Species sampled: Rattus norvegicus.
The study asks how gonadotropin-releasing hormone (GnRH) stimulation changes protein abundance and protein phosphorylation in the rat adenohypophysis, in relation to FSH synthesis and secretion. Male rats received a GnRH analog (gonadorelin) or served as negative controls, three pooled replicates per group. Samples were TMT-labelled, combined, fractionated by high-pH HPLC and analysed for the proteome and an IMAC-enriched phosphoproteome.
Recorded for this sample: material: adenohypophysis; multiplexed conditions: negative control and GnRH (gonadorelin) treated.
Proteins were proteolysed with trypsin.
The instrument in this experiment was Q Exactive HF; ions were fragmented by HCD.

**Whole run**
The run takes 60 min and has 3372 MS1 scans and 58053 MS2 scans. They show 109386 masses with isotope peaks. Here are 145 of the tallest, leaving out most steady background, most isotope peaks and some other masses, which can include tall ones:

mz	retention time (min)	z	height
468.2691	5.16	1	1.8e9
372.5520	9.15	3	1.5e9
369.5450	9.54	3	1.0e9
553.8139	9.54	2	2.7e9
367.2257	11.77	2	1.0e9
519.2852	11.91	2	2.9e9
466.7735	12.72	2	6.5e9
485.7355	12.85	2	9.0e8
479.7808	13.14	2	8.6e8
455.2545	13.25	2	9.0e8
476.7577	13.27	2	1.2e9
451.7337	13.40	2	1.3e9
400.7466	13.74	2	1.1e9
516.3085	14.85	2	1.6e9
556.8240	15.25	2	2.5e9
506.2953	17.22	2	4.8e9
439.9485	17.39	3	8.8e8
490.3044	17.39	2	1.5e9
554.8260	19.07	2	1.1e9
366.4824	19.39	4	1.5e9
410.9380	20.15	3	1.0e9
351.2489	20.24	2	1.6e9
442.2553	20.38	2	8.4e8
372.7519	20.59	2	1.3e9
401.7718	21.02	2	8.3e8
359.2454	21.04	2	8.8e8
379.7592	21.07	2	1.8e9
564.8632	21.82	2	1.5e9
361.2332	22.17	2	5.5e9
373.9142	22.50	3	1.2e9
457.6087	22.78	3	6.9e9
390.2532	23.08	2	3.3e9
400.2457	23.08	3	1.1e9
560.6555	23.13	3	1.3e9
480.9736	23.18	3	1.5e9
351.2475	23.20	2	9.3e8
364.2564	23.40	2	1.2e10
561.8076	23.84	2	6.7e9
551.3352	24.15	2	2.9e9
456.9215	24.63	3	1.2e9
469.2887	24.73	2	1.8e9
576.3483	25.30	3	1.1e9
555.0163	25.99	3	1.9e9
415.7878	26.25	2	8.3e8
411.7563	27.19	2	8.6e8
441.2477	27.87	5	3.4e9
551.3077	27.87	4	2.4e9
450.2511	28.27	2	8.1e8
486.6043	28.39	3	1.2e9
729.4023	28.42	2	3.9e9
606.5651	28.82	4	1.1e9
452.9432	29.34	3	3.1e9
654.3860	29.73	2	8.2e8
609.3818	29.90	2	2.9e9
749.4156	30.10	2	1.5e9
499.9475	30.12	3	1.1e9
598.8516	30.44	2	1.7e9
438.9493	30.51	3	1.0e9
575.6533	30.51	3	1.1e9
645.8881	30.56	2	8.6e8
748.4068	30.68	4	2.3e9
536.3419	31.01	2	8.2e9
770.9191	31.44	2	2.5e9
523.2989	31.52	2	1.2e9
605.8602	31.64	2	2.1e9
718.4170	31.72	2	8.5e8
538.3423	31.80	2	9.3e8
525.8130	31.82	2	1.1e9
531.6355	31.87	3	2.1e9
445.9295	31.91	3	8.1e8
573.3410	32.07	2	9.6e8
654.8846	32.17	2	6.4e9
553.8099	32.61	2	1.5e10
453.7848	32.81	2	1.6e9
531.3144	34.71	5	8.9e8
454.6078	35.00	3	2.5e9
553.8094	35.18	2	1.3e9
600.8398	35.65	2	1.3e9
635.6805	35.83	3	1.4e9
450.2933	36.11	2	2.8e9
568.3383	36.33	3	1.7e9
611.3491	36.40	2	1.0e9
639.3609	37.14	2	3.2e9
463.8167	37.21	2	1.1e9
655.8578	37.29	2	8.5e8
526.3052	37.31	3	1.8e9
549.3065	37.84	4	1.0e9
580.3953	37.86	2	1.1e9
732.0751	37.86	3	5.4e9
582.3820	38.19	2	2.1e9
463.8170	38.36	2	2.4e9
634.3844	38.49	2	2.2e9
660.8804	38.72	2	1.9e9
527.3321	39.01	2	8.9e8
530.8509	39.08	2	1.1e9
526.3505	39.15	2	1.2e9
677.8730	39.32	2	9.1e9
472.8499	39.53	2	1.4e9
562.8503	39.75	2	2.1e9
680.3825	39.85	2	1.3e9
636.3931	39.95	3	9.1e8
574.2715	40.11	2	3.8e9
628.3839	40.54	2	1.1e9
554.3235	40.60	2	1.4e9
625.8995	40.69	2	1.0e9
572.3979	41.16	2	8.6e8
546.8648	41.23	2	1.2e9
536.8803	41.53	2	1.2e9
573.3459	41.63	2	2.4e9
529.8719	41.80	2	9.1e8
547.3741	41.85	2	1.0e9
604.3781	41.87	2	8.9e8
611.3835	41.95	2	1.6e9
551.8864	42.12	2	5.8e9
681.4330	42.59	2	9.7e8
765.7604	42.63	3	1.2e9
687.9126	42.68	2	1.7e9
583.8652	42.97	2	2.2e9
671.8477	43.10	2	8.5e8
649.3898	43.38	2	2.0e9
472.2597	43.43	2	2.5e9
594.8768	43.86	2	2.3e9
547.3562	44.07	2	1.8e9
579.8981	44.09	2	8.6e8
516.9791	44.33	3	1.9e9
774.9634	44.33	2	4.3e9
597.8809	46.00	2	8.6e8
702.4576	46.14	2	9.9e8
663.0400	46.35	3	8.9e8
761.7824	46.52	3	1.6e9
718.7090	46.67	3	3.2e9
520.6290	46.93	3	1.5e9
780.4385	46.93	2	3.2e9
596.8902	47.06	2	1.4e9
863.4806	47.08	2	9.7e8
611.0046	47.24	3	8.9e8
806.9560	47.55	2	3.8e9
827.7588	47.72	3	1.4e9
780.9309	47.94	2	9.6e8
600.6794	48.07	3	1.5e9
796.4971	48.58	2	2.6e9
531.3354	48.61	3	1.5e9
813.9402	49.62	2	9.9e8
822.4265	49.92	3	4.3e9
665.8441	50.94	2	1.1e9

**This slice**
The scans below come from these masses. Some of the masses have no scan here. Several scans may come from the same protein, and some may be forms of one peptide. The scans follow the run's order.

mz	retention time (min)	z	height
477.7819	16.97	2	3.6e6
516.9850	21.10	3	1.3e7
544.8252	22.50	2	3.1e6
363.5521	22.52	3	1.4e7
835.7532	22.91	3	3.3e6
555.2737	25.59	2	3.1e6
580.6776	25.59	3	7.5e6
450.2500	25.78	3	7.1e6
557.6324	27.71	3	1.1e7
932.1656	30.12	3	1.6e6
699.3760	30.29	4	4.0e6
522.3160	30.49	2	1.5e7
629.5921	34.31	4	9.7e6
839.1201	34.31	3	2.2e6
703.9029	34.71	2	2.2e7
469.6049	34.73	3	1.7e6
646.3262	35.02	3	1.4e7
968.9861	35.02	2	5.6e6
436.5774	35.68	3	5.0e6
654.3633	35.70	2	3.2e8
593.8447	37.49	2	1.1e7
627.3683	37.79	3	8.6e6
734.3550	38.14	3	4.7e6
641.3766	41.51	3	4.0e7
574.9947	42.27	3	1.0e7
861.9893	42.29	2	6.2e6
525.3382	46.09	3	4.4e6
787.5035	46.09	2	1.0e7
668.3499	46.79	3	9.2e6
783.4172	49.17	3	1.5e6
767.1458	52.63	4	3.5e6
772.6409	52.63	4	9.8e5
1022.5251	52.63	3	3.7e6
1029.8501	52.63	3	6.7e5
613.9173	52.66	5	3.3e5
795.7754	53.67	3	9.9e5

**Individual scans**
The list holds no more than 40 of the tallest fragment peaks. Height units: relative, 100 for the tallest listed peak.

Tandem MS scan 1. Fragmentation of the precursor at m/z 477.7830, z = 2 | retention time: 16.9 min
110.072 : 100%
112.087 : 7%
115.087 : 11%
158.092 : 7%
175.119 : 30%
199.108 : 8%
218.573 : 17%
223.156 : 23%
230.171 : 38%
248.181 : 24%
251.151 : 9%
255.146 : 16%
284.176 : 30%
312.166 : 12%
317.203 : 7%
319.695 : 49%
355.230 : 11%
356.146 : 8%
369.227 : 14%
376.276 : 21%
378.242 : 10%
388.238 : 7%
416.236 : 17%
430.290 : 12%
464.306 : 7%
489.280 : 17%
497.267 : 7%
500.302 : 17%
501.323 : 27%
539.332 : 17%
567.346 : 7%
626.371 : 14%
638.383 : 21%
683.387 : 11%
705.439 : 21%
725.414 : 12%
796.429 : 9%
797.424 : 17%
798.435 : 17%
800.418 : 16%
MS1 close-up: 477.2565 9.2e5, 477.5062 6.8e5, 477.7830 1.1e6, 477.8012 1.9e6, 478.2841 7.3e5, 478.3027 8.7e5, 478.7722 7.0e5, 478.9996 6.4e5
Peptide matches:
1. [+229.1629]-GEPLGPR (low)
Marked peaks:
112.087,R-NH3 immonium
158.092,y1-NH3
175.119,y1
230.171,intact tag
255.146,y2-NH3
312.166,y3-NH3
388.238,a2
416.236,b2
539.332,y5
626.371,b4
683.387,b5

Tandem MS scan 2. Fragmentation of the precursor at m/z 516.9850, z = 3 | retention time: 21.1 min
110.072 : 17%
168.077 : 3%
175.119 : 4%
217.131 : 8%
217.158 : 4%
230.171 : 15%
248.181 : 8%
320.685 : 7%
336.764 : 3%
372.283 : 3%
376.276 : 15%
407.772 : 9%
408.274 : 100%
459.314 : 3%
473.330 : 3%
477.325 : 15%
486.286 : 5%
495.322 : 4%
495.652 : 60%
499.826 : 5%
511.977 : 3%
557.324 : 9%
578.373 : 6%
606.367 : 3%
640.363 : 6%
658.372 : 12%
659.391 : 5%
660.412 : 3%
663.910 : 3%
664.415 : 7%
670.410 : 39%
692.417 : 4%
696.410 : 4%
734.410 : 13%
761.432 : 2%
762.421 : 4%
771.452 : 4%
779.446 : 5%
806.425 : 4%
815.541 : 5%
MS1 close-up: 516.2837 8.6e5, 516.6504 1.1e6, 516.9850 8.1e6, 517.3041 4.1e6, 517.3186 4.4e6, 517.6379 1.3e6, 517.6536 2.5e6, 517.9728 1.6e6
Peptide matches:
1. [+229.1629]-K[+229.1629]IDPNM[+15.9949]K[+229.1629] (moderate)
Marked peaks:
230.171,intact tag
376.276,y1
408.274,b3++
459.314,y2-CH4SO
495.652,precursor-CH4SO+++
670.410,y4-CH4SO
734.410,y4
815.541,b3
Likely co-fragmented peptide: [+229.1629]-GAQATLSNTTK[+229.1629], 3+, precursor 517.30. Ions: y2 477.325, b3 486.286, b4 557.324, y3 578.373, b5 658.372, y4 692.417, b6 771.452, y5 779.446

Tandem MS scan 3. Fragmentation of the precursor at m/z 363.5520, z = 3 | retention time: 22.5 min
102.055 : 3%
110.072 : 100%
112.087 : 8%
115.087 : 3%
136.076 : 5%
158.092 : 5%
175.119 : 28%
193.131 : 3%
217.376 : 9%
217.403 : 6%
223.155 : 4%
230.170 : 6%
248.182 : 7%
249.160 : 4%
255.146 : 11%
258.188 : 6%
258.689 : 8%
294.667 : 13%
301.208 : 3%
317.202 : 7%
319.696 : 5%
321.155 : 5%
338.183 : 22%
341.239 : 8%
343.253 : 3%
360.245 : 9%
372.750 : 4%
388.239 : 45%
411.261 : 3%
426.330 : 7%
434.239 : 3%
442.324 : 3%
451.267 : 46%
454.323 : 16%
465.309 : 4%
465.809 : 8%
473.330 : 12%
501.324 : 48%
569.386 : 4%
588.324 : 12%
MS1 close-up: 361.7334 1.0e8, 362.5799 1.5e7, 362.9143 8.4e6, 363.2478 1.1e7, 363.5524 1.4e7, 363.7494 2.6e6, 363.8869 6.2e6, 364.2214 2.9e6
Peptide matches:
1. [+229.1629]-SALHLYR (very high)
Marked peaks:
110.072,H immonium
112.087,R-NH3 immonium
136.076,Y immonium
158.092,y1-NH3
175.119,y1
230.170,intact tag
294.667,y4++
317.202,b1
319.696,b4++
321.155,y2-NH3
338.183,y2
360.245,a2
388.239,b2
434.239,y3-NH3
451.267,y3
473.330,a3
501.324,b3
588.324,y4

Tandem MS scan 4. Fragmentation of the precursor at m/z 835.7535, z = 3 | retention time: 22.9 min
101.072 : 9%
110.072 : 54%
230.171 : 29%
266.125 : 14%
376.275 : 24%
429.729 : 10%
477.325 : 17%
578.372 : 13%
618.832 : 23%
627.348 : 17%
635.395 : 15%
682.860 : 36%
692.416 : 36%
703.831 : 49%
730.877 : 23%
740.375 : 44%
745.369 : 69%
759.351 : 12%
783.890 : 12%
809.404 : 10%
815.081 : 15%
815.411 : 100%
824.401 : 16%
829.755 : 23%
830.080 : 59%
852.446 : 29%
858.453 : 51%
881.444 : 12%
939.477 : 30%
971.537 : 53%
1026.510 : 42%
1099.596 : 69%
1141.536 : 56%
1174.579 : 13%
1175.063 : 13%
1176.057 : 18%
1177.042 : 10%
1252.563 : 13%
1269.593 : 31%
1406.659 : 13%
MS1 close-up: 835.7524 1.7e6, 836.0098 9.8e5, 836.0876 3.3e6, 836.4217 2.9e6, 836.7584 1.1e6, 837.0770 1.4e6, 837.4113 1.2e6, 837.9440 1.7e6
Peptide matches:
1. [+229.1629]-SQANDILQHQDSSC[+57.0215]GGTTK[+229.1629] (very high)
Marked peaks:
101.072,Q immonium
110.072,H immonium
230.171,intact tag
266.125,internal-QH
376.275,y1
477.325,y2
578.372,y3
618.832,b9++
635.395,y4
682.860,b10++
692.416,y5
703.831,y11++
740.375,b11++
745.369,b5
759.351,y12-NH3++
783.890,b12++
824.401,y13++
829.755,precursor-H2O+++
830.080,precursor-NH3+++
852.446,y6
858.453,b6
939.477,y7
971.537,b7
1026.510,y8
1099.596,b8
1141.536,y9
1252.563,y10-NH3
1269.593,y10
1406.659,y11

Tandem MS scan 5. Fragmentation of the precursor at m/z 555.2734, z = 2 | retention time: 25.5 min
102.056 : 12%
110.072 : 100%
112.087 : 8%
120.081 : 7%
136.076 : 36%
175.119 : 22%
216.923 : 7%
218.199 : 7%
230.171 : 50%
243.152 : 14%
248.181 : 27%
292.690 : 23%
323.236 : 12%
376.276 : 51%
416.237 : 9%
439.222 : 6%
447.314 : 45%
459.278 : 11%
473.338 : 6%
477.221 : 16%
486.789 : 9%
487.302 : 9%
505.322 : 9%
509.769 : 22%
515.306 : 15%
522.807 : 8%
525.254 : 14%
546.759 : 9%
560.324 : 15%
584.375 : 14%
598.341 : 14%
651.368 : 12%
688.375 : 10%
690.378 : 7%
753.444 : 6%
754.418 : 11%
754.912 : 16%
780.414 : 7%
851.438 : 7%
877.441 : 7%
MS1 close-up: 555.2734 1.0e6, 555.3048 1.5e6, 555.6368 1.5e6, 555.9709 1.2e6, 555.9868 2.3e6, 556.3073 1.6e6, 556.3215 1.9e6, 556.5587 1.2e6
Peptide matches: no confident match

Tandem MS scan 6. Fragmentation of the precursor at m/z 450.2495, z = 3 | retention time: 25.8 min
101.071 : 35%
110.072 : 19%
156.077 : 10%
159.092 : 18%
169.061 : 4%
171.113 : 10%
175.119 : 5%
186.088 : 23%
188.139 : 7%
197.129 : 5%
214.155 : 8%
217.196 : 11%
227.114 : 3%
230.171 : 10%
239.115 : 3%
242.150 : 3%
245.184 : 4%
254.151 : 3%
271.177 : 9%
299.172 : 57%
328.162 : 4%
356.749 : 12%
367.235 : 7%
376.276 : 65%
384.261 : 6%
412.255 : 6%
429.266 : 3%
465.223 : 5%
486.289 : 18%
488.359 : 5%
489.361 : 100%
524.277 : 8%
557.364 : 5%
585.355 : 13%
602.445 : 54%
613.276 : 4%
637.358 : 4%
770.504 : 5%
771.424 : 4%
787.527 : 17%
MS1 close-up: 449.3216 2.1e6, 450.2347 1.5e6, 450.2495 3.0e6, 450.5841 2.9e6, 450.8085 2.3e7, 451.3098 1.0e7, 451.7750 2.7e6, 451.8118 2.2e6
Peptide matches:
1. [+229.1629]-AQGVWLHTAH (high)
Marked peaks:
101.071,Q immonium
110.072,H immonium
156.077,y1
159.092,W immonium
227.114,y2
230.171,intact tag
328.162,y3
429.266,b2
465.223,y4
486.289,b3
557.364,a4
585.355,b4

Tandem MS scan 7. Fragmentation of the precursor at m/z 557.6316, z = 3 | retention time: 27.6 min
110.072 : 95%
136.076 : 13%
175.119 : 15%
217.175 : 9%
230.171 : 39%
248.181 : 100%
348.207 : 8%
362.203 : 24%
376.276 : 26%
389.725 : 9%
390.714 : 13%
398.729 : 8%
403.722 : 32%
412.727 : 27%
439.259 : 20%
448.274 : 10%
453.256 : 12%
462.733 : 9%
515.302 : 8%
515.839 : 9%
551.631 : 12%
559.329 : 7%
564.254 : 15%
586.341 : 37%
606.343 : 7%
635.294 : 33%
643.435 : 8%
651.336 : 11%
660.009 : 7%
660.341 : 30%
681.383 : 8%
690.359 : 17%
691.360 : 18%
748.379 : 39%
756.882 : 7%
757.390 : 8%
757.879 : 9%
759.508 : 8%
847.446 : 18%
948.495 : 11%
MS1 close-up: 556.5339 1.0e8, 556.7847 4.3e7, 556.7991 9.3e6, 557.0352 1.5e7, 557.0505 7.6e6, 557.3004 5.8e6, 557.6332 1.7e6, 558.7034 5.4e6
Peptide matches:
1. [+229.1629]-DLGAHTVLAASC[+57.0215]AR (very high)
Marked peaks:
110.072,H immonium
175.119,y1
230.171,intact tag
362.203,b5++
403.722,b6-H2O++
412.727,b6++
453.256,b7-H2O++
515.302,b3
551.631,precursor-H2O+++
564.254,y5
586.341,b4
635.294,y6
748.379,y7
847.446,y8
948.495,y9

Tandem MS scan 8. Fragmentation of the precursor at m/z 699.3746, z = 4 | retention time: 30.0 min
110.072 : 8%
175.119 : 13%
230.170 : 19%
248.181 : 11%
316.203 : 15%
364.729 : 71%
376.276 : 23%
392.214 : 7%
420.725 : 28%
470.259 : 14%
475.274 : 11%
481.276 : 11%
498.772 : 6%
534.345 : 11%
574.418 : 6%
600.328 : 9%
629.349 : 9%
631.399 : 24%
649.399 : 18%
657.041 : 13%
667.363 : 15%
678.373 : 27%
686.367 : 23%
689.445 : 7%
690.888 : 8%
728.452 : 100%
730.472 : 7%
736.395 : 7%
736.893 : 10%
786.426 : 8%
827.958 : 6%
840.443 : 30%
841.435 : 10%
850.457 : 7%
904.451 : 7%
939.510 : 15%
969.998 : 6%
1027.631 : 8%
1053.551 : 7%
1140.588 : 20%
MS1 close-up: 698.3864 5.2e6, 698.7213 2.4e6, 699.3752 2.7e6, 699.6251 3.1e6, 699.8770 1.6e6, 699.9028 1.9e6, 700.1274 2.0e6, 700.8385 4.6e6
Peptide matches:
1. [+229.1629]-TGSPGGPGVGGSPGGGAAGASTSLPPSAK[+229.1629] (high)
Marked peaks:
230.170,intact tag
316.203,y4++
364.729,y5++
376.276,y1
475.274,b3
534.345,y3
629.349,b5
631.399,y4
686.367,b6
728.452,y5
827.958,y17++
840.443,b8
939.510,b9
1053.551,b11
1140.588,b12

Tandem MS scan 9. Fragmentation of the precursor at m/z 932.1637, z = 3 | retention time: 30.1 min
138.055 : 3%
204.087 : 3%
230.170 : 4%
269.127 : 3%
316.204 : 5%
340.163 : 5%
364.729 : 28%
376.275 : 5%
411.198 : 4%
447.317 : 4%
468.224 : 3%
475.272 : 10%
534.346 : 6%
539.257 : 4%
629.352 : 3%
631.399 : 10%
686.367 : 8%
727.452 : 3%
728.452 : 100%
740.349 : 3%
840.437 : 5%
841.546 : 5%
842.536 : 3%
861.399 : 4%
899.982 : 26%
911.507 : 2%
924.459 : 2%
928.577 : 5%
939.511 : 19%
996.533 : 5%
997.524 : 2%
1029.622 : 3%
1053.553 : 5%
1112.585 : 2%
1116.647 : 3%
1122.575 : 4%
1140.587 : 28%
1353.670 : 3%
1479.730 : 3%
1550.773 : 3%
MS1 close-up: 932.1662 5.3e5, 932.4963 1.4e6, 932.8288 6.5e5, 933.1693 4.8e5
The same neutral mass as scan 8, in a different charge state and at about the same time. Recurring here: scan 8's b11, b12, y1, y3, y4, y4++, y5 and y5++.
Peptide matches:
1. [+229.1629]-TGSPGGPGVGGSPGGGAAGASTSLPPSAK[+229.1629] (very high)
Marked peaks:
230.170,intact tag
269.127,internal-GGPG
316.204,y4++
340.163,internal-PGGGA
364.729,y5++
376.275,y1
411.198,internal-PGGGAA
447.317,y2
475.272,b3
534.346,y3
629.352,b5
631.399,y4
686.367,b6
728.452,y5
840.437,b8
841.546,y6
899.982,y19++
928.577,y7
939.511,b9
996.533,b10
997.524,y22-H2O++
1029.622,y8
1053.553,b11
1112.585,a12
1116.647,y9
1122.575,b12-H2O
1140.587,b12
1479.730,b17
1550.773,b18

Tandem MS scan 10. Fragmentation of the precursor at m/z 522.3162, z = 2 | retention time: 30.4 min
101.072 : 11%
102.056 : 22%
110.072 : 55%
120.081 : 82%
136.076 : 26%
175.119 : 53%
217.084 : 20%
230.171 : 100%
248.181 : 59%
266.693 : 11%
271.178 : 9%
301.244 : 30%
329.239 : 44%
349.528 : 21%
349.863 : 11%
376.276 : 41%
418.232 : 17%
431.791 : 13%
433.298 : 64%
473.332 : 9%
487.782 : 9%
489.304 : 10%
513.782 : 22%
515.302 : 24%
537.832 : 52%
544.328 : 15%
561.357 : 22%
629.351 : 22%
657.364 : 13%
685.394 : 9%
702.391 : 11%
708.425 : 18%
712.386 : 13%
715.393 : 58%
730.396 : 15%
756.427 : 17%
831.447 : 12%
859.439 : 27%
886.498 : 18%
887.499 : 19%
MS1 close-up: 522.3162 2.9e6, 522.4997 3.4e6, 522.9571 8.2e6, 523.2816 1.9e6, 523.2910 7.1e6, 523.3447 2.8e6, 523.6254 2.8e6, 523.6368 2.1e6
Peptide matches:
1. [+229.1629]-VPC[+57.0215]AVLR (high)
Marked peaks:
175.119,y1
230.171,intact tag
271.178,y2-NH3
301.244,a1
329.239,b1
657.364,b4
715.393,y6
756.427,b5

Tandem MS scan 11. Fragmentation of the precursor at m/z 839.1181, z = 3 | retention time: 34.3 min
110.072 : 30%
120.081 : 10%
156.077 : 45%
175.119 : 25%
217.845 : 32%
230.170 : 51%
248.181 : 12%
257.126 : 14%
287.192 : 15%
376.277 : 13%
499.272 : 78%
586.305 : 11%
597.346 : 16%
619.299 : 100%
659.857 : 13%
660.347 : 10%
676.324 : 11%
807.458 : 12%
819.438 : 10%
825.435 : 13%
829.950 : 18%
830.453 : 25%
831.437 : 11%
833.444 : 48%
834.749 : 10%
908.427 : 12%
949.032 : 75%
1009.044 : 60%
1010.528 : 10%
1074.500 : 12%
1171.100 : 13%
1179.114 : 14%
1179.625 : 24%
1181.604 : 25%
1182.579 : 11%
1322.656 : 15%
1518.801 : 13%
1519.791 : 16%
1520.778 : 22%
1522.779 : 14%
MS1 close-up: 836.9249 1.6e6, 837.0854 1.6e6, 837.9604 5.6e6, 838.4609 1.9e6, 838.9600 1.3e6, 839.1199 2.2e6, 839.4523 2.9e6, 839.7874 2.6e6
Peptide matches:
1. [+229.1629]-GPDSPLLQRPQHLIDQGQMR (high)
Marked peaks:
110.072,H immonium
175.119,y1
230.170,intact tag
287.192,b1
499.272,b3
586.305,b4
597.346,b9++
619.299,y5
833.444,precursor-NH3+++
949.032,b15++
1009.044,y17++
1322.656,y11

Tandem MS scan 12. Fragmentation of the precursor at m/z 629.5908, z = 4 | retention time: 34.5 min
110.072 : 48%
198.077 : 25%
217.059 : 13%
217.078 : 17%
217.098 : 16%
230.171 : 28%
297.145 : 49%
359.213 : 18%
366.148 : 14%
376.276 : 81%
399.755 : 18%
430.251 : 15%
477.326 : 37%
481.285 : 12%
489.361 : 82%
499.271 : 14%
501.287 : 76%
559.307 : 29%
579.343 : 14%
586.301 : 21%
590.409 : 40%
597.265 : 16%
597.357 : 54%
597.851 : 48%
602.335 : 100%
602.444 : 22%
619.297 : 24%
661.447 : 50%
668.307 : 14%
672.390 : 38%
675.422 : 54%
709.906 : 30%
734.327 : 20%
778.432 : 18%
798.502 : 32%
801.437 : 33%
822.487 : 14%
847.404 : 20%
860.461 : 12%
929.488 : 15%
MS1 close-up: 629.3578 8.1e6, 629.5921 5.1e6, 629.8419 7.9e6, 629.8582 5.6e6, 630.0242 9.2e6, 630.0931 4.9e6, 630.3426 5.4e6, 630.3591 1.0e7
The same neutral mass as scan 11, at another charge and at about the same time. Shared peaks include scan 11's b3, b4, b9++ and y5.
Peptide matches:
1. [+229.1629]-GPDSPLLQRPQHLIDQGQMR (high)
Marked peaks:
110.072,H immonium
230.171,intact tag
499.271,b3
586.301,b4
597.357,b9++
619.297,y5
709.906,b11++
734.327,y6
778.432,b12++
847.404,y7
860.461,y14++

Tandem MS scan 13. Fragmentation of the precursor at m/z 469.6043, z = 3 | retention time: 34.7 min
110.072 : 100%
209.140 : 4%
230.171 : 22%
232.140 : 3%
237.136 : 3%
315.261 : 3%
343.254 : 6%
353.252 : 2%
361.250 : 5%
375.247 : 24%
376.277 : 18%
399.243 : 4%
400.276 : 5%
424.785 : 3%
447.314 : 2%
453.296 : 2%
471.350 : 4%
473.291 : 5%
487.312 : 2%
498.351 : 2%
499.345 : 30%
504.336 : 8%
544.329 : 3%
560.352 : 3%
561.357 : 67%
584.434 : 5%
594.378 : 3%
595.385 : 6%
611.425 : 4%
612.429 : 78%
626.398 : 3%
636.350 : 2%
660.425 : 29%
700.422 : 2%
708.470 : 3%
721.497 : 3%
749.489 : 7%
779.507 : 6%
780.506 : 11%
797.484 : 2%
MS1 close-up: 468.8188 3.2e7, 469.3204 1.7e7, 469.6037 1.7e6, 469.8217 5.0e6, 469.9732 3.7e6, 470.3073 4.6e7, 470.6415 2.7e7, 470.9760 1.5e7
Peptide matches:
1. [+229.1629]-VSGIGGAANLYR (high)
Marked peaks:
230.171,intact tag
473.291,b3
636.350,y5
700.422,b6
Likely co-fragmented peptide: [+229.1629]-LGVLHVGQK[+229.1629], 3+, precursor 470.31. Ions: y1 376.277, b2 400.276, b3 499.345, y2 504.336, y3 561.357, b4 612.429, y4 660.425, b5 749.489, y5 797.484

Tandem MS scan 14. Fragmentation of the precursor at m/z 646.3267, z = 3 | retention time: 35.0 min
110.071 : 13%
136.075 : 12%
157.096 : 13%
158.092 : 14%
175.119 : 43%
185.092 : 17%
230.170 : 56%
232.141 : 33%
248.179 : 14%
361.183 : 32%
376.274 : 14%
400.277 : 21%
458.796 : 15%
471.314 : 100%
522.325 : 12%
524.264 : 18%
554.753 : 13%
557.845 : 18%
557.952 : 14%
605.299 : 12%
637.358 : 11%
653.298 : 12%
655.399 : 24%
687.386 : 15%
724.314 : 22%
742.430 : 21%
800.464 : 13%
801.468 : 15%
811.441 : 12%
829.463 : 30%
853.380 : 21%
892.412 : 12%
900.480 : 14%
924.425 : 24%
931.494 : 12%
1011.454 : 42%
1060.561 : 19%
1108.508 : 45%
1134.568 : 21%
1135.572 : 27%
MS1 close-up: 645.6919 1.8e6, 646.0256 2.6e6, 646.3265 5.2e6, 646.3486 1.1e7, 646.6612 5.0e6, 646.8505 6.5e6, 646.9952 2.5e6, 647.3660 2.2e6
Peptide matches:
1. [+229.1629]-VAAPSSSPSAEAEYWR (very high)
Marked peaks:
136.075,Y immonium
157.096,internal-PS-CO
158.092,y1-NH3
175.119,y1
185.092,internal-PS
230.170,intact tag
400.277,b2
471.314,b3
524.264,y3
554.753,y9++
655.399,b5
742.430,b6
801.468,a7
829.463,b7
853.380,y6
924.425,y7
1011.454,y8
1108.508,y9

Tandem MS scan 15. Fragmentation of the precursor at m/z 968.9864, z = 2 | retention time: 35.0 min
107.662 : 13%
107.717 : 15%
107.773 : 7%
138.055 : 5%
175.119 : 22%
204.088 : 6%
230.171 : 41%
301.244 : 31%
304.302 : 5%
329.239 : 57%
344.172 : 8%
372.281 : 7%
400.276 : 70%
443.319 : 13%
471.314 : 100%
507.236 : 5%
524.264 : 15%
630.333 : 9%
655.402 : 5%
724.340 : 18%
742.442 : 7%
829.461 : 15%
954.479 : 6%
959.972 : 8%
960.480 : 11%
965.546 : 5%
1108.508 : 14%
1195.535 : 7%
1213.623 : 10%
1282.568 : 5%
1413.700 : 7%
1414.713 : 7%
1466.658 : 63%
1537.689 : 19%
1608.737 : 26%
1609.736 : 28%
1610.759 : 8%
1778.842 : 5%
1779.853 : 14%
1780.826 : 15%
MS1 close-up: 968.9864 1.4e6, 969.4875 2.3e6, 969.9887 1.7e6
The same neutral mass as scan 14, in a different charge state and at about the same time. Shared peaks include scan 14's b2, b3, b5, b6, b7, y1, y3 and y9.
Peptide matches:
1. [+229.1629]-VAAPSSSPSAEAEYWR (very high)
Marked peaks:
175.119,y1
230.171,intact tag
301.244,a1
329.239,b1
344.172,y2-NH3
372.281,a2
400.276,b2
443.319,a3
471.314,b3
507.236,y3-NH3
524.264,y3
655.402,b5
724.340,y5
742.442,b6
829.461,b7
959.972,precursor-H2O++
960.480,precursor-NH3++
1108.508,y9
1195.535,y10
1213.623,b11
1282.568,y11
1413.700,b13
1414.713,b13 isotope
1466.658,y13
1537.689,y14
1608.737,y15
1609.736,y15 isotope

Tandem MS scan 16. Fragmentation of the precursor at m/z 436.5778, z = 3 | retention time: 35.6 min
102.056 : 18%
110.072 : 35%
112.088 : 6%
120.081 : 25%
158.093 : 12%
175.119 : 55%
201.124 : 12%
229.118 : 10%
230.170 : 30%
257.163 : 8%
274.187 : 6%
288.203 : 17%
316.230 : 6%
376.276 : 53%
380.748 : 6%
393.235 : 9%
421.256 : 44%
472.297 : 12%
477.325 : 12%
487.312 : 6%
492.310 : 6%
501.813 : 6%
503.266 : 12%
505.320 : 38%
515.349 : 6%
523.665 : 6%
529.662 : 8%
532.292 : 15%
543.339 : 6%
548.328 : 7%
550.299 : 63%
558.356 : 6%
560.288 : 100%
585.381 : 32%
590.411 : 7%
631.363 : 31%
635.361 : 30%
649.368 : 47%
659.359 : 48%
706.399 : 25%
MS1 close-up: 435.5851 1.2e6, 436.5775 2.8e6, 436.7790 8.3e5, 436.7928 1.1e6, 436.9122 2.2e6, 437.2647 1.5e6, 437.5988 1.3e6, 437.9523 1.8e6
Peptide matches:
1. [+229.1629]-DGTGVVEFVR (very high)
Marked peaks:
102.056,E immonium
112.088,R-NH3 immonium
120.081,F immonium
158.093,y1-NH3
175.119,y1
201.124,internal-VE-CO
229.118,internal-VE
230.170,intact tag
257.163,y2-NH3
274.187,y2
421.256,y3
503.266,b3
532.292,y4-H2O
550.299,y4
560.288,b4
631.363,y5-H2O
649.368,y5
659.359,b5

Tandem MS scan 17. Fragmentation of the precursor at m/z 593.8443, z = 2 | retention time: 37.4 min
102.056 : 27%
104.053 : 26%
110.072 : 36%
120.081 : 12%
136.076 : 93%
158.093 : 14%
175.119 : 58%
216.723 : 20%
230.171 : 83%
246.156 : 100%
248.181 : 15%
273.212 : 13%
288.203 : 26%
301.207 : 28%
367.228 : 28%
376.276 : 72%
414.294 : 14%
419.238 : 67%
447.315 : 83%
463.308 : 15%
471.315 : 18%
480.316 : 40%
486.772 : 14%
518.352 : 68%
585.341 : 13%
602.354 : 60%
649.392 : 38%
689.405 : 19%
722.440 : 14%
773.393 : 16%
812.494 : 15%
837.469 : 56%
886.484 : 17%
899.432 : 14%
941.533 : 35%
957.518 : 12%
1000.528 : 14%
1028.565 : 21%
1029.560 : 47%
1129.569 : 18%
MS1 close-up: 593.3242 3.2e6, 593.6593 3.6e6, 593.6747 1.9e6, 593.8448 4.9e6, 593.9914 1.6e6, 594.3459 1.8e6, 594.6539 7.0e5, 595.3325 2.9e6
Peptide matches:
1. [+229.1629]-ALGMPLEAR (very high)
Marked peaks:
102.056,E immonium
104.053,M immonium
158.093,y1-NH3
175.119,y1
230.171,intact tag
246.156,y2
273.212,a1
301.207,b1
414.294,b2
471.315,b3
585.341,y5
602.354,b4
773.393,y7
812.494,b6
886.484,y8
941.533,b7

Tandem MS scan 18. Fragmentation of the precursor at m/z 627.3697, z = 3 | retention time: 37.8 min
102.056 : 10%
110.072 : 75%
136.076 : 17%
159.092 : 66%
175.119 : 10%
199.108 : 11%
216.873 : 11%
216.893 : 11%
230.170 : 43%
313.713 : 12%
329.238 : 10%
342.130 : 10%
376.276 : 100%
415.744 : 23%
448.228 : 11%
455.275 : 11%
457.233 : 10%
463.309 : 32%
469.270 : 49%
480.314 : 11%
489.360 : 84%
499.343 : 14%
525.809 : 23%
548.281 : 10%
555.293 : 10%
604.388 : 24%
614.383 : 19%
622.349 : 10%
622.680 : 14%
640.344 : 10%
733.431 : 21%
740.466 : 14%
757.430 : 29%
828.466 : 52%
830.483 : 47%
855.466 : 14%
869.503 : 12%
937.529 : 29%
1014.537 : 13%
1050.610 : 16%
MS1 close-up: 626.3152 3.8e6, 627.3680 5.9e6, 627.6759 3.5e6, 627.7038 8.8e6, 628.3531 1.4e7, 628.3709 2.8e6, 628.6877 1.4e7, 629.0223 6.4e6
Peptide matches:
1. [+229.1629]-RVEPPELPEDLK[+229.1629] (very high)
Marked peaks:
102.056,E immonium
230.170,intact tag
342.130,internal-PED
376.276,y1
415.744,y5++
469.270,b6++
489.360,y2
525.809,b7++
604.388,y3
614.383,b3
733.431,y4
830.483,y5
937.529,b6
1050.610,b7
Likely co-fragmented peptide: [+229.1629]-VVAEEAWENHLK[+229.1629], 3+, precursor 628.35. Ions: b3 499.343, y4 740.466, b5 757.430, b6 828.466, y5 869.503

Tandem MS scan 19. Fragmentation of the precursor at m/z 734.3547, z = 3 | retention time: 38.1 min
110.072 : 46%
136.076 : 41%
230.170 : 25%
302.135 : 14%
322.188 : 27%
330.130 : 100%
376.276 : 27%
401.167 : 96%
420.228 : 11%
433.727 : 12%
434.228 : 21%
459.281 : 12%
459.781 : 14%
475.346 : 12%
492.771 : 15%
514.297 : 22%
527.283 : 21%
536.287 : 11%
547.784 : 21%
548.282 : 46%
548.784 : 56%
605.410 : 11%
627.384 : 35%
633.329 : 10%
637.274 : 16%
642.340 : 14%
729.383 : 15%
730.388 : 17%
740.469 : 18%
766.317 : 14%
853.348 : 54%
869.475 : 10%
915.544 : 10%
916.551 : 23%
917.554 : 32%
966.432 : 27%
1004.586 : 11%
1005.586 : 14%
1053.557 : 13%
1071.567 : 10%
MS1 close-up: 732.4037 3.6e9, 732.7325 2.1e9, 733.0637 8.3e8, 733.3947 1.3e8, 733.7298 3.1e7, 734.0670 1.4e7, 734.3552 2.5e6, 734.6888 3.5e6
Peptide matches:
1. [+229.1629]-HFIIEDSYLSENTC[+57.0215]SR with an M+1 precursor (high)
Marked peaks:
110.072,H immonium
136.076,Y immonium
230.170,intact tag
492.771,b6++
514.297,b2
527.283,b7-H2O++
536.287,b7++
627.384,b3
637.274,y5
740.469,b4
766.317,y6
853.348,y7
966.432,y8
1053.557,b7-H2O
1071.567,b7

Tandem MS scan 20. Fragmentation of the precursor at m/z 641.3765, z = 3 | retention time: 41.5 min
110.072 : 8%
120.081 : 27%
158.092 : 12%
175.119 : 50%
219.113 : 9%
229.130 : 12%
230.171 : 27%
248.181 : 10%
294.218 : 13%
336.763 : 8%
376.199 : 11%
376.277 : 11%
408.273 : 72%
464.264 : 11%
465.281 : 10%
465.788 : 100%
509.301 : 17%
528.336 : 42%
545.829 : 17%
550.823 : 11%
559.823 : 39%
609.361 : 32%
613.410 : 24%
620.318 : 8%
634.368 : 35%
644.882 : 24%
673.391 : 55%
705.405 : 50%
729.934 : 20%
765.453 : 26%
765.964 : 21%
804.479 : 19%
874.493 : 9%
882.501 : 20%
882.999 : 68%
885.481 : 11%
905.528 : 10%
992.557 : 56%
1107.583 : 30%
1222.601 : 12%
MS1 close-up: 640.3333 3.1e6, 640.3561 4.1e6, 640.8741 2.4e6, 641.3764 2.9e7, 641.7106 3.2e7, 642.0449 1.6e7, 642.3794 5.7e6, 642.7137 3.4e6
Peptide matches:
1. [+229.1629]-K[+229.1629]LDDSTVAGIAFAR (very high)
Marked peaks:
120.081,F immonium
158.092,y1-NH3
175.119,y1
219.113,internal-AF
229.130,y2-NH3
230.171,intact tag
294.218,b1++
376.199,y3-NH3
408.273,b3++
464.264,y4
465.788,b4++
509.301,b5++
550.823,b6-H2O++
559.823,b6++
609.361,b7++
634.368,y6
644.882,b8++
673.391,b9++
705.405,y7
729.934,b10++
765.453,b11++
804.479,y8
874.493,b13++
905.528,y9
992.557,y10
1107.583,y11
1222.601,y12

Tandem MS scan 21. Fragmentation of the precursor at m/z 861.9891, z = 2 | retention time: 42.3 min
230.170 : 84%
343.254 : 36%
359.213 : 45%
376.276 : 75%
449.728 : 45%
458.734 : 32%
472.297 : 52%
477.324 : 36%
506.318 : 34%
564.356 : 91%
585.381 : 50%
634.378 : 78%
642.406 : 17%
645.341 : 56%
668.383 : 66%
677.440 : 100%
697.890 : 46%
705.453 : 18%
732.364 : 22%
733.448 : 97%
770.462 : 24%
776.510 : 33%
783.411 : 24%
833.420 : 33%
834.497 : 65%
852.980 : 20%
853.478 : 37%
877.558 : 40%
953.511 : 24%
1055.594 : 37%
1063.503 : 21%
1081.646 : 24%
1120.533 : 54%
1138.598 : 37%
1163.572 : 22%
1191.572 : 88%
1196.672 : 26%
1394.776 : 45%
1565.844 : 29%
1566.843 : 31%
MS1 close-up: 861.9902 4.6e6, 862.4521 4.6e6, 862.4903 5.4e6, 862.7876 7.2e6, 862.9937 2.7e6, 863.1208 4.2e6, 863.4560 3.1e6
Peptide matches:
1. [+229.1629]-ELLGQGIDYEK[+229.1629] (very high)
Marked peaks:
230.170,intact tag
359.213,b1
376.276,y1
472.297,b2
585.381,b3
642.406,b4
668.383,y3
770.462,b5
783.411,y4
852.980,precursor-H2O++
853.478,precursor-NH3++
953.511,y6
1055.594,b8
1138.598,y8
Likely co-fragmented peptide: [+229.1629]-AASADSTTEGAPTDGFTVLSTK[+229.1629], 3+, precursor 862.45. Ions: y2 477.324, y3 564.356, b5 645.341, y4 677.440, y5 776.510, b7 833.420, y6 877.558, y8 1081.646, b10 1120.533, b11 1191.572, y9 1196.672, y11 1394.776

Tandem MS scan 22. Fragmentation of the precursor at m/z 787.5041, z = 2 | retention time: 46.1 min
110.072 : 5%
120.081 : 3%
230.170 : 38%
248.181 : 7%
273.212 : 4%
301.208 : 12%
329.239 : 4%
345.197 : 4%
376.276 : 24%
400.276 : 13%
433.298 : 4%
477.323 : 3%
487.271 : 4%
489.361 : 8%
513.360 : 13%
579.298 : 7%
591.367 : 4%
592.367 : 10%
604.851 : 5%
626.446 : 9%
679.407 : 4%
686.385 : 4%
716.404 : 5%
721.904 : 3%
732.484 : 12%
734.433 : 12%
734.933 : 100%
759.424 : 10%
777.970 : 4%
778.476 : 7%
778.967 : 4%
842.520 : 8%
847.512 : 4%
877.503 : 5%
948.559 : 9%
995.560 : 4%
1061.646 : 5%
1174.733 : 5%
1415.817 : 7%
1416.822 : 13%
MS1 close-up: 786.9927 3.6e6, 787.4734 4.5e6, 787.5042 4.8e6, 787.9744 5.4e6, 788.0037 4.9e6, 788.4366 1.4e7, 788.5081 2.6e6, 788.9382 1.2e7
Peptide matches:
1. [+229.1629]-AVLITDGSVLK[+229.1629] (very high)
Marked peaks:
230.170,intact tag
273.212,a1
301.208,b1
376.276,y1
400.276,b2
489.361,y2
513.360,b3
626.446,b4
732.484,y5
842.520,b6
847.512,y6
948.559,y7
1061.646,y8
1174.733,y9

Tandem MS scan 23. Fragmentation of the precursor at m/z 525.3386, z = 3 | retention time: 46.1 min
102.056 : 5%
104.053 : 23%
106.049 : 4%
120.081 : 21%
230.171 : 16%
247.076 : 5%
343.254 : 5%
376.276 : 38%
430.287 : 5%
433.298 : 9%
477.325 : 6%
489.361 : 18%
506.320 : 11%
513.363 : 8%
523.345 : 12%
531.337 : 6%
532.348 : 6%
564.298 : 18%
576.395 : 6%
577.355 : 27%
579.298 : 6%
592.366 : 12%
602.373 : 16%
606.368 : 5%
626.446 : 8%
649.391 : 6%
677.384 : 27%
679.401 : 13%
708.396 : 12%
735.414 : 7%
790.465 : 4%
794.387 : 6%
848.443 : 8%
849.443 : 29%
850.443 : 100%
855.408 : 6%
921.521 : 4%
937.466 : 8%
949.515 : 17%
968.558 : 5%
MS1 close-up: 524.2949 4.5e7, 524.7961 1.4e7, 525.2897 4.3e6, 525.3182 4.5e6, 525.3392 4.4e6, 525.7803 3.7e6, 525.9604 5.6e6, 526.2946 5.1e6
The same neutral mass as scan 22, in a different charge state and at about the same time. Recurring here: that scan's b3, b4, y1 and y2.
Peptide matches:
1. [+229.1629]-AVLITDGSVLK[+229.1629] (high)
Marked peaks:
230.171,intact tag
376.276,y1
489.361,y2
513.363,b3
626.446,b4
968.558,b8-H2O

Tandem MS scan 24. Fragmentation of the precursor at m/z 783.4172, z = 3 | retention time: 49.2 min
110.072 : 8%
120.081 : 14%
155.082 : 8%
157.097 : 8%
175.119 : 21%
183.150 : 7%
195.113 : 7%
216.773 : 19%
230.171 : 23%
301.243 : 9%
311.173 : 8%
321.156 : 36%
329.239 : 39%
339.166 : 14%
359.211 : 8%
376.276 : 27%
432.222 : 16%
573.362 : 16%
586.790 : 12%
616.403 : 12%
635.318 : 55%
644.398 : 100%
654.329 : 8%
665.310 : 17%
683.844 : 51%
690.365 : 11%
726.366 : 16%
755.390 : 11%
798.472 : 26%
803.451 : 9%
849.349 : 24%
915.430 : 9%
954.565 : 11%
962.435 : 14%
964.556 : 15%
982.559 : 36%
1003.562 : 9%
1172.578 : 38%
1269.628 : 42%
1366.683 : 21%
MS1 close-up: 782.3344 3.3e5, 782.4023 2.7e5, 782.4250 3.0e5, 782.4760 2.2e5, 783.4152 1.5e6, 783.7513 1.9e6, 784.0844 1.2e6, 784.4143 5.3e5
Peptide matches:
1. [+229.1629]-VPFAPGPSPPPLLGNMDQER (very high)
Marked peaks:
120.081,F immonium
155.082,internal-PG
175.119,y1
195.113,internal-PP
230.171,intact tag
301.243,a1
329.239,b1
339.166,internal-PGPS
432.222,y3
573.362,b3
586.790,y10++
616.403,a4
635.318,y11++
644.398,b4
683.844,y12++
798.472,b6
849.349,y7
954.565,a8
962.435,y8
964.556,b8-H2O
982.559,b8
1172.578,y10
1269.628,y11
1366.683,y12

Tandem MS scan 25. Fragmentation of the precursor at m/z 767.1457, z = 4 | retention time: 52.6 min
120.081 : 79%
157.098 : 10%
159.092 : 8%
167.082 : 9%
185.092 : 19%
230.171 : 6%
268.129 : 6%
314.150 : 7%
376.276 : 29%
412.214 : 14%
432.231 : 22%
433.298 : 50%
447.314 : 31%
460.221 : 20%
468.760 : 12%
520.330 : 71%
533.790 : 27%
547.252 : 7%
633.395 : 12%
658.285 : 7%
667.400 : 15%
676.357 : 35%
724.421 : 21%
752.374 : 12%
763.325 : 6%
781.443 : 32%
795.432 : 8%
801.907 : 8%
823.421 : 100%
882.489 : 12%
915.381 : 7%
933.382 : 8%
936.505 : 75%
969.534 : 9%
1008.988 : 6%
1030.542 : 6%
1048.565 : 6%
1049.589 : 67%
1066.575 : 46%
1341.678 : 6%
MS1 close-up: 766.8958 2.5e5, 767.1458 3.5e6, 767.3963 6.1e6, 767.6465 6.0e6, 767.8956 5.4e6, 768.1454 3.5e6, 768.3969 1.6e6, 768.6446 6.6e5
Peptide matches:
1. [+229.1629]-SDPFFILPSFQSESSTPSTGGFSGK[+229.1629] (very high)
Marked peaks:
120.081,F immonium
157.098,internal-PS-CO
167.082,internal-PS-H2O
185.092,internal-PS
230.171,intact tag
376.276,y1
432.231,b2
433.298,y2
460.221,internal-PSFQ
520.330,y3
533.790,y9++
547.252,internal-PSFQS
667.400,y4
676.357,b4
724.421,y5
781.443,y6
823.421,b5
882.489,y7
936.505,b6
1008.988,y18++
1048.565,y9-H2O
1049.589,b7
1066.575,y9
1341.678,y12

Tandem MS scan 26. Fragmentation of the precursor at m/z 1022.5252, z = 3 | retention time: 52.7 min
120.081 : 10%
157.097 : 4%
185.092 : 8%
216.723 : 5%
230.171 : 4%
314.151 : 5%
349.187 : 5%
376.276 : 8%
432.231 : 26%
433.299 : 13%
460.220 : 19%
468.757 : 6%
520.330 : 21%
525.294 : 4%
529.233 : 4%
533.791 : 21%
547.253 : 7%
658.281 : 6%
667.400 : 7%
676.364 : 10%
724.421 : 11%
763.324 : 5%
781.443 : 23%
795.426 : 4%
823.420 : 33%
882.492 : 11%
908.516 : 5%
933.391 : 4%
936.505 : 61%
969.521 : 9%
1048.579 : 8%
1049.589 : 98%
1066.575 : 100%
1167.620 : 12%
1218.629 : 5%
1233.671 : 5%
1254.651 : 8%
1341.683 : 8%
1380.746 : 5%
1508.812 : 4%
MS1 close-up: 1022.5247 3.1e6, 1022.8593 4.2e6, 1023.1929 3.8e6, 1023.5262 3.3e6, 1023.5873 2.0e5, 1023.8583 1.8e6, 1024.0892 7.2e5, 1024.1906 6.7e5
Same neutral mass as scan 25, in a different charge state and at about the same time. The peaks in common include that scan's y3, y4, y5, y6, y7, y9, y9++ and y12.
Peptide matches:
1. [+229.1629]-SDPFFILPSFQSESSTPSTGGFSGK[+229.1629] (very high)
Marked peaks:
120.081,F immonium
157.097,internal-PS-CO
185.092,internal-PS
230.171,intact tag
376.276,y1
432.231,b2
433.299,y2
460.220,internal-PSFQ
520.330,y3
533.791,y9++
547.253,internal-PSFQS
667.400,y4
724.421,y5
781.443,y6
795.426,a5
823.420,b5
882.492,y7
908.516,a6
936.505,b6
969.521,y8
1049.589,b7
1066.575,y9
1167.620,y10
1233.671,b9
1254.651,y11
1341.683,y12
1380.746,b10
1508.812,b11

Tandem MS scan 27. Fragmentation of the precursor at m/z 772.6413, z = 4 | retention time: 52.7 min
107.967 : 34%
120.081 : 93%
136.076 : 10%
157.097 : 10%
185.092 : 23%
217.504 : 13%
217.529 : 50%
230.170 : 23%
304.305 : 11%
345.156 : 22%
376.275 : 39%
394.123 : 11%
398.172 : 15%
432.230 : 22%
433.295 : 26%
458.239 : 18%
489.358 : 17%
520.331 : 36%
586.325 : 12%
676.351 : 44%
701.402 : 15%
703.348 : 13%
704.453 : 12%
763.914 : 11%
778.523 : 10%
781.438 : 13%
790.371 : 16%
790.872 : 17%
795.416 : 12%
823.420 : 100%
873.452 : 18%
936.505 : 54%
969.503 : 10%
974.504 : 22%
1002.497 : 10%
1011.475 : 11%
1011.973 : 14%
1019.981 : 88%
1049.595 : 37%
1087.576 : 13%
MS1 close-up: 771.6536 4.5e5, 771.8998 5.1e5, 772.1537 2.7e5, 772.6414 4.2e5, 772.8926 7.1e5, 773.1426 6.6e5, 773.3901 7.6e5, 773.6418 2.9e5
Peptide matches:
1. [+229.1629]-SDPFFILPSFQSESSTPSTGGFSGK[+229.1629] + a sodium ion in place of a proton (+21.982 Da) (site open) (low)
Marked peaks:
120.081,F immonium
157.097,internal-PS-CO
185.092,internal-PS
230.170,intact tag
376.275,y1
432.230,b2
433.295,y2
520.331,y3
676.351,b4
781.438,y6
790.371,y14++
790.872,y14++ isotope
823.420,b5
936.505,b6
969.503,y8
1011.475,y18-NH3++
1011.973,y18-NH3++ isotope
1019.981,y18++
1049.595,b7

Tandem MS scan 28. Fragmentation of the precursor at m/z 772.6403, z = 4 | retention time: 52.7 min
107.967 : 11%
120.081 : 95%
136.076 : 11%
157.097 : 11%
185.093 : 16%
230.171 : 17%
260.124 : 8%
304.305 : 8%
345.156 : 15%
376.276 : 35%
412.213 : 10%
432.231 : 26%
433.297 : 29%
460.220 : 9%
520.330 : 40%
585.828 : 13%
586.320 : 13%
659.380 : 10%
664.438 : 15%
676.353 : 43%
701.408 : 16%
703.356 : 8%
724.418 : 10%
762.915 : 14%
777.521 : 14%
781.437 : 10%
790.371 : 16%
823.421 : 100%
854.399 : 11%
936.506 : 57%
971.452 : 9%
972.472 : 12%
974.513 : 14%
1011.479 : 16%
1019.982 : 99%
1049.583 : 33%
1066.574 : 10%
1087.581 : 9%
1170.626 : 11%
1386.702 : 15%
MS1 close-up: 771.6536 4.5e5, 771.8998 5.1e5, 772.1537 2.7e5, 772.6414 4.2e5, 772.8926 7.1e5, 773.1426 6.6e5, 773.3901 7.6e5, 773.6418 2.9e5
Compared with scan 26, the neutral mass is about 21.98 Da heavier. Recurring here: that scan's b6, b7, y1, y2, y3, y5, y6 and y9.
Peptide matches:
1. [+229.1629]-SDPFFILPSFQSESSTPSTGGFSGK[+229.1629] and a sodium ion in place of a proton (+21.982 Da), position not fixed by the fragments (high)
Marked peaks:
120.081,F immonium
157.097,internal-PS-CO
185.093,internal-PS
230.171,intact tag
376.276,y1
432.231,b2
433.297,y2
460.220,internal-PSFQ
520.330,y3
676.353,b4
724.418,y5
781.437,y6
790.371,y14++
823.421,b5
854.399,y15++
936.506,b6
971.452,y17++
1011.479,y18-NH3++
1019.982,y18++
1049.583,b7
1066.574,y9

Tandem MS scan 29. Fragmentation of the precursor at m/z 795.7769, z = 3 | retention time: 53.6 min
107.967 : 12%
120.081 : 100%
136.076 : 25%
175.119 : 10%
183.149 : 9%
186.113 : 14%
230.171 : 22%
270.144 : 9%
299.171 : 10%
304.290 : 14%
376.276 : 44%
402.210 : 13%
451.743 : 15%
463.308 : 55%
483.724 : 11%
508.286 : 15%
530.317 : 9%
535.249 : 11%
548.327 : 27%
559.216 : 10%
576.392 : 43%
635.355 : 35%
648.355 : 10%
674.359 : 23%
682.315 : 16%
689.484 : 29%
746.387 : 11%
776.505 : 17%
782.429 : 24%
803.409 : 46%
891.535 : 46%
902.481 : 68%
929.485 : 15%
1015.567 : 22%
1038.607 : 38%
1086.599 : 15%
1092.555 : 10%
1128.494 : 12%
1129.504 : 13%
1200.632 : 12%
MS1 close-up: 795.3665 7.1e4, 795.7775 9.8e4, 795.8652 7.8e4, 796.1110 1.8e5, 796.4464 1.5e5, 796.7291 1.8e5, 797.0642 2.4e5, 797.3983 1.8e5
Peptide matches:
1. [+229.1629]-AGATSEGVLANFFN[+0.9840]SLLSK[+229.1629] (very high)
Marked peaks:
120.081,F immonium
230.171,intact tag
299.171,internal-LAN
376.276,y1
463.308,y2
530.317,b4
576.392,y3
689.484,y4
746.387,b6
776.505,y5
803.409,b7
891.535,y6
902.481,b8
1015.567,b9
1038.607,y7
1086.599,b10
1200.632,b11

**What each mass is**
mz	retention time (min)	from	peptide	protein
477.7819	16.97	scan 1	[+229.1629]-GEPLGPR (uncertain)	Arfgef3, if the peptide is right
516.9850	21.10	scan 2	[+229.1629]-K[+229.1629]IDPNM[+15.9949]K[+229.1629] (uncertain)	Dync1li1, if the peptide is right
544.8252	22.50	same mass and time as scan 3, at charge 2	[+229.1629]-SALHLYR	Arfgef3
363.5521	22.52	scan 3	[+229.1629]-SALHLYR	Arfgef3
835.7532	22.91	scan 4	[+229.1629]-SQANDILQHQDSSC[+57.0215]GGTTK[+229.1629]	Txlng
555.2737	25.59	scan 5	unlabelled	-
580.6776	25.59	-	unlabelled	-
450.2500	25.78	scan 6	[+229.1629]-AQGVWLHTAH	Arfgef3
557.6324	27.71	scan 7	[+229.1629]-DLGAHTVLAASC[+57.0215]AR	Them6
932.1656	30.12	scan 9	[+229.1629]-TGSPGGPGVGGSPGGGAAGASTSLPPSAK[+229.1629]	Dync1li1
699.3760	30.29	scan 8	[+229.1629]-TGSPGGPGVGGSPGGGAAGASTSLPPSAK[+229.1629]	Dync1li1
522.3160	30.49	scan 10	[+229.1629]-VPC[+57.0215]AVLR	Them6
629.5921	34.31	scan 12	[+229.1629]-GPDSPLLQRPQHLIDQGQMR	Arfgef3
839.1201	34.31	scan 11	[+229.1629]-GPDSPLLQRPQHLIDQGQMR	Arfgef3
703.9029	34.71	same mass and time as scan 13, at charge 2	[+229.1629]-VSGIGGAANLYR	Arfgef3
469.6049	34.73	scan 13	[+229.1629]-VSGIGGAANLYR	Arfgef3
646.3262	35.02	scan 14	[+229.1629]-VAAPSSSPSAEAEYWR	Arfgef3
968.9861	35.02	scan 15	[+229.1629]-VAAPSSSPSAEAEYWR	Arfgef3
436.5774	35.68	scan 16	[+229.1629]-DGTGVVEFVR	Srsf1
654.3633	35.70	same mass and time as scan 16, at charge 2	[+229.1629]-DGTGVVEFVR	Srsf1
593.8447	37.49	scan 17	[+229.1629]-ALGMPLEAR	Txlng
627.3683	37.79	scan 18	[+229.1629]-RVEPPELPEDLK[+229.1629]	Them6
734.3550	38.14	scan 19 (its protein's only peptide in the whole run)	[+229.1629]-HFIIEDSYLSENTC[+57.0215]SR with an M+1 precursor	Chm (rests on one peptide)
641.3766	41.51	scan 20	[+229.1629]-K[+229.1629]LDDSTVAGIAFAR	Arfgef3
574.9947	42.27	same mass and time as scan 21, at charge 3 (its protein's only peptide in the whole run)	[+229.1629]-ELLGQGIDYEK[+229.1629]	Commd4 (rests on one peptide)
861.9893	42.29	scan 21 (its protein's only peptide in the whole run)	[+229.1629]-ELLGQGIDYEK[+229.1629]	Commd4 (rests on one peptide)
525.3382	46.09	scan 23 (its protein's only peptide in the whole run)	[+229.1629]-AVLITDGSVLK[+229.1629]	Chm (rests on one peptide)
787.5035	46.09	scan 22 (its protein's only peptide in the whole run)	[+229.1629]-AVLITDGSVLK[+229.1629]	Chm (rests on one peptide)
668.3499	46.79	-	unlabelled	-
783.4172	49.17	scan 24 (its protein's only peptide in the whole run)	[+229.1629]-VPFAPGPSPPPLLGNMDQER	Gigyf1 (rests on one peptide)
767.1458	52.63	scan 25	[+229.1629]-SDPFFILPSFQSESSTPSTGGFSGK[+229.1629]	Arfgef3
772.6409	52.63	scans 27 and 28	[+229.1629]-SDPFFILPSFQSESSTPSTGGFSGK[+229.1629] and a sodium ion in place of a proton (+21.982 Da), position not fixed by the fragments	Arfgef3
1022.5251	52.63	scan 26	[+229.1629]-SDPFFILPSFQSESSTPSTGGFSGK[+229.1629]	Arfgef3
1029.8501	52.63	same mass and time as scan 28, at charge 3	[+229.1629]-SDPFFILPSFQSESSTPSTGGFSGK[+229.1629], carrying a sodium ion in place of a proton (+21.982 Da) at an undetermined site	Arfgef3
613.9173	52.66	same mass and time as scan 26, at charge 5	[+229.1629]-SDPFFILPSFQSESSTPSTGGFSGK[+229.1629]	Arfgef3
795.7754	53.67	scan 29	[+229.1629]-AGATSEGVLANFFN[+0.9840]SLLSK[+229.1629]	Dync1li1

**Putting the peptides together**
- Scans 3, 6, 11, 12, 13, 14, 15, 20, 25, 26 and 28: 7 peptides of ARFGEF family member 3 (Arfgef3, A0A8I5ZMK5). These scans cover residues 845-858, 977-986, 1174-1180, 1641-1656, 1793-1804, 1930-1954 and 2052-2071 of its 2171 residues. Scans 1 and 27 may belong here too.
- Scans 4 and 17: 2 peptides of Taxilin gamma (Txlng, A0A0G2QC39). These scans cover residues 61-79 and 493-501 of its 530 residues.
- Scans 7, 10 and 18: 3 peptides of Protein THEM6 (Them6, Q5XIE1). These scans cover residues 27-33, 93-106 and 171-182 of its 207 residues.
- Scans 8, 9 and 29: 2 peptides of Cytoplasmic dynein 1 light intermediate chain 1 (Dync1li1, Q9QXU8). These scans cover residues 436-454 and 456-484 of its 523 residues. Scan 2 may belong here too.
- Scans 19, 22 and 23: 2 peptides of Rab proteins geranylgeranyltransferase component A 1 (Chm, P37727). These scans cover residues 428-443 and 452-462 of its 650 residues.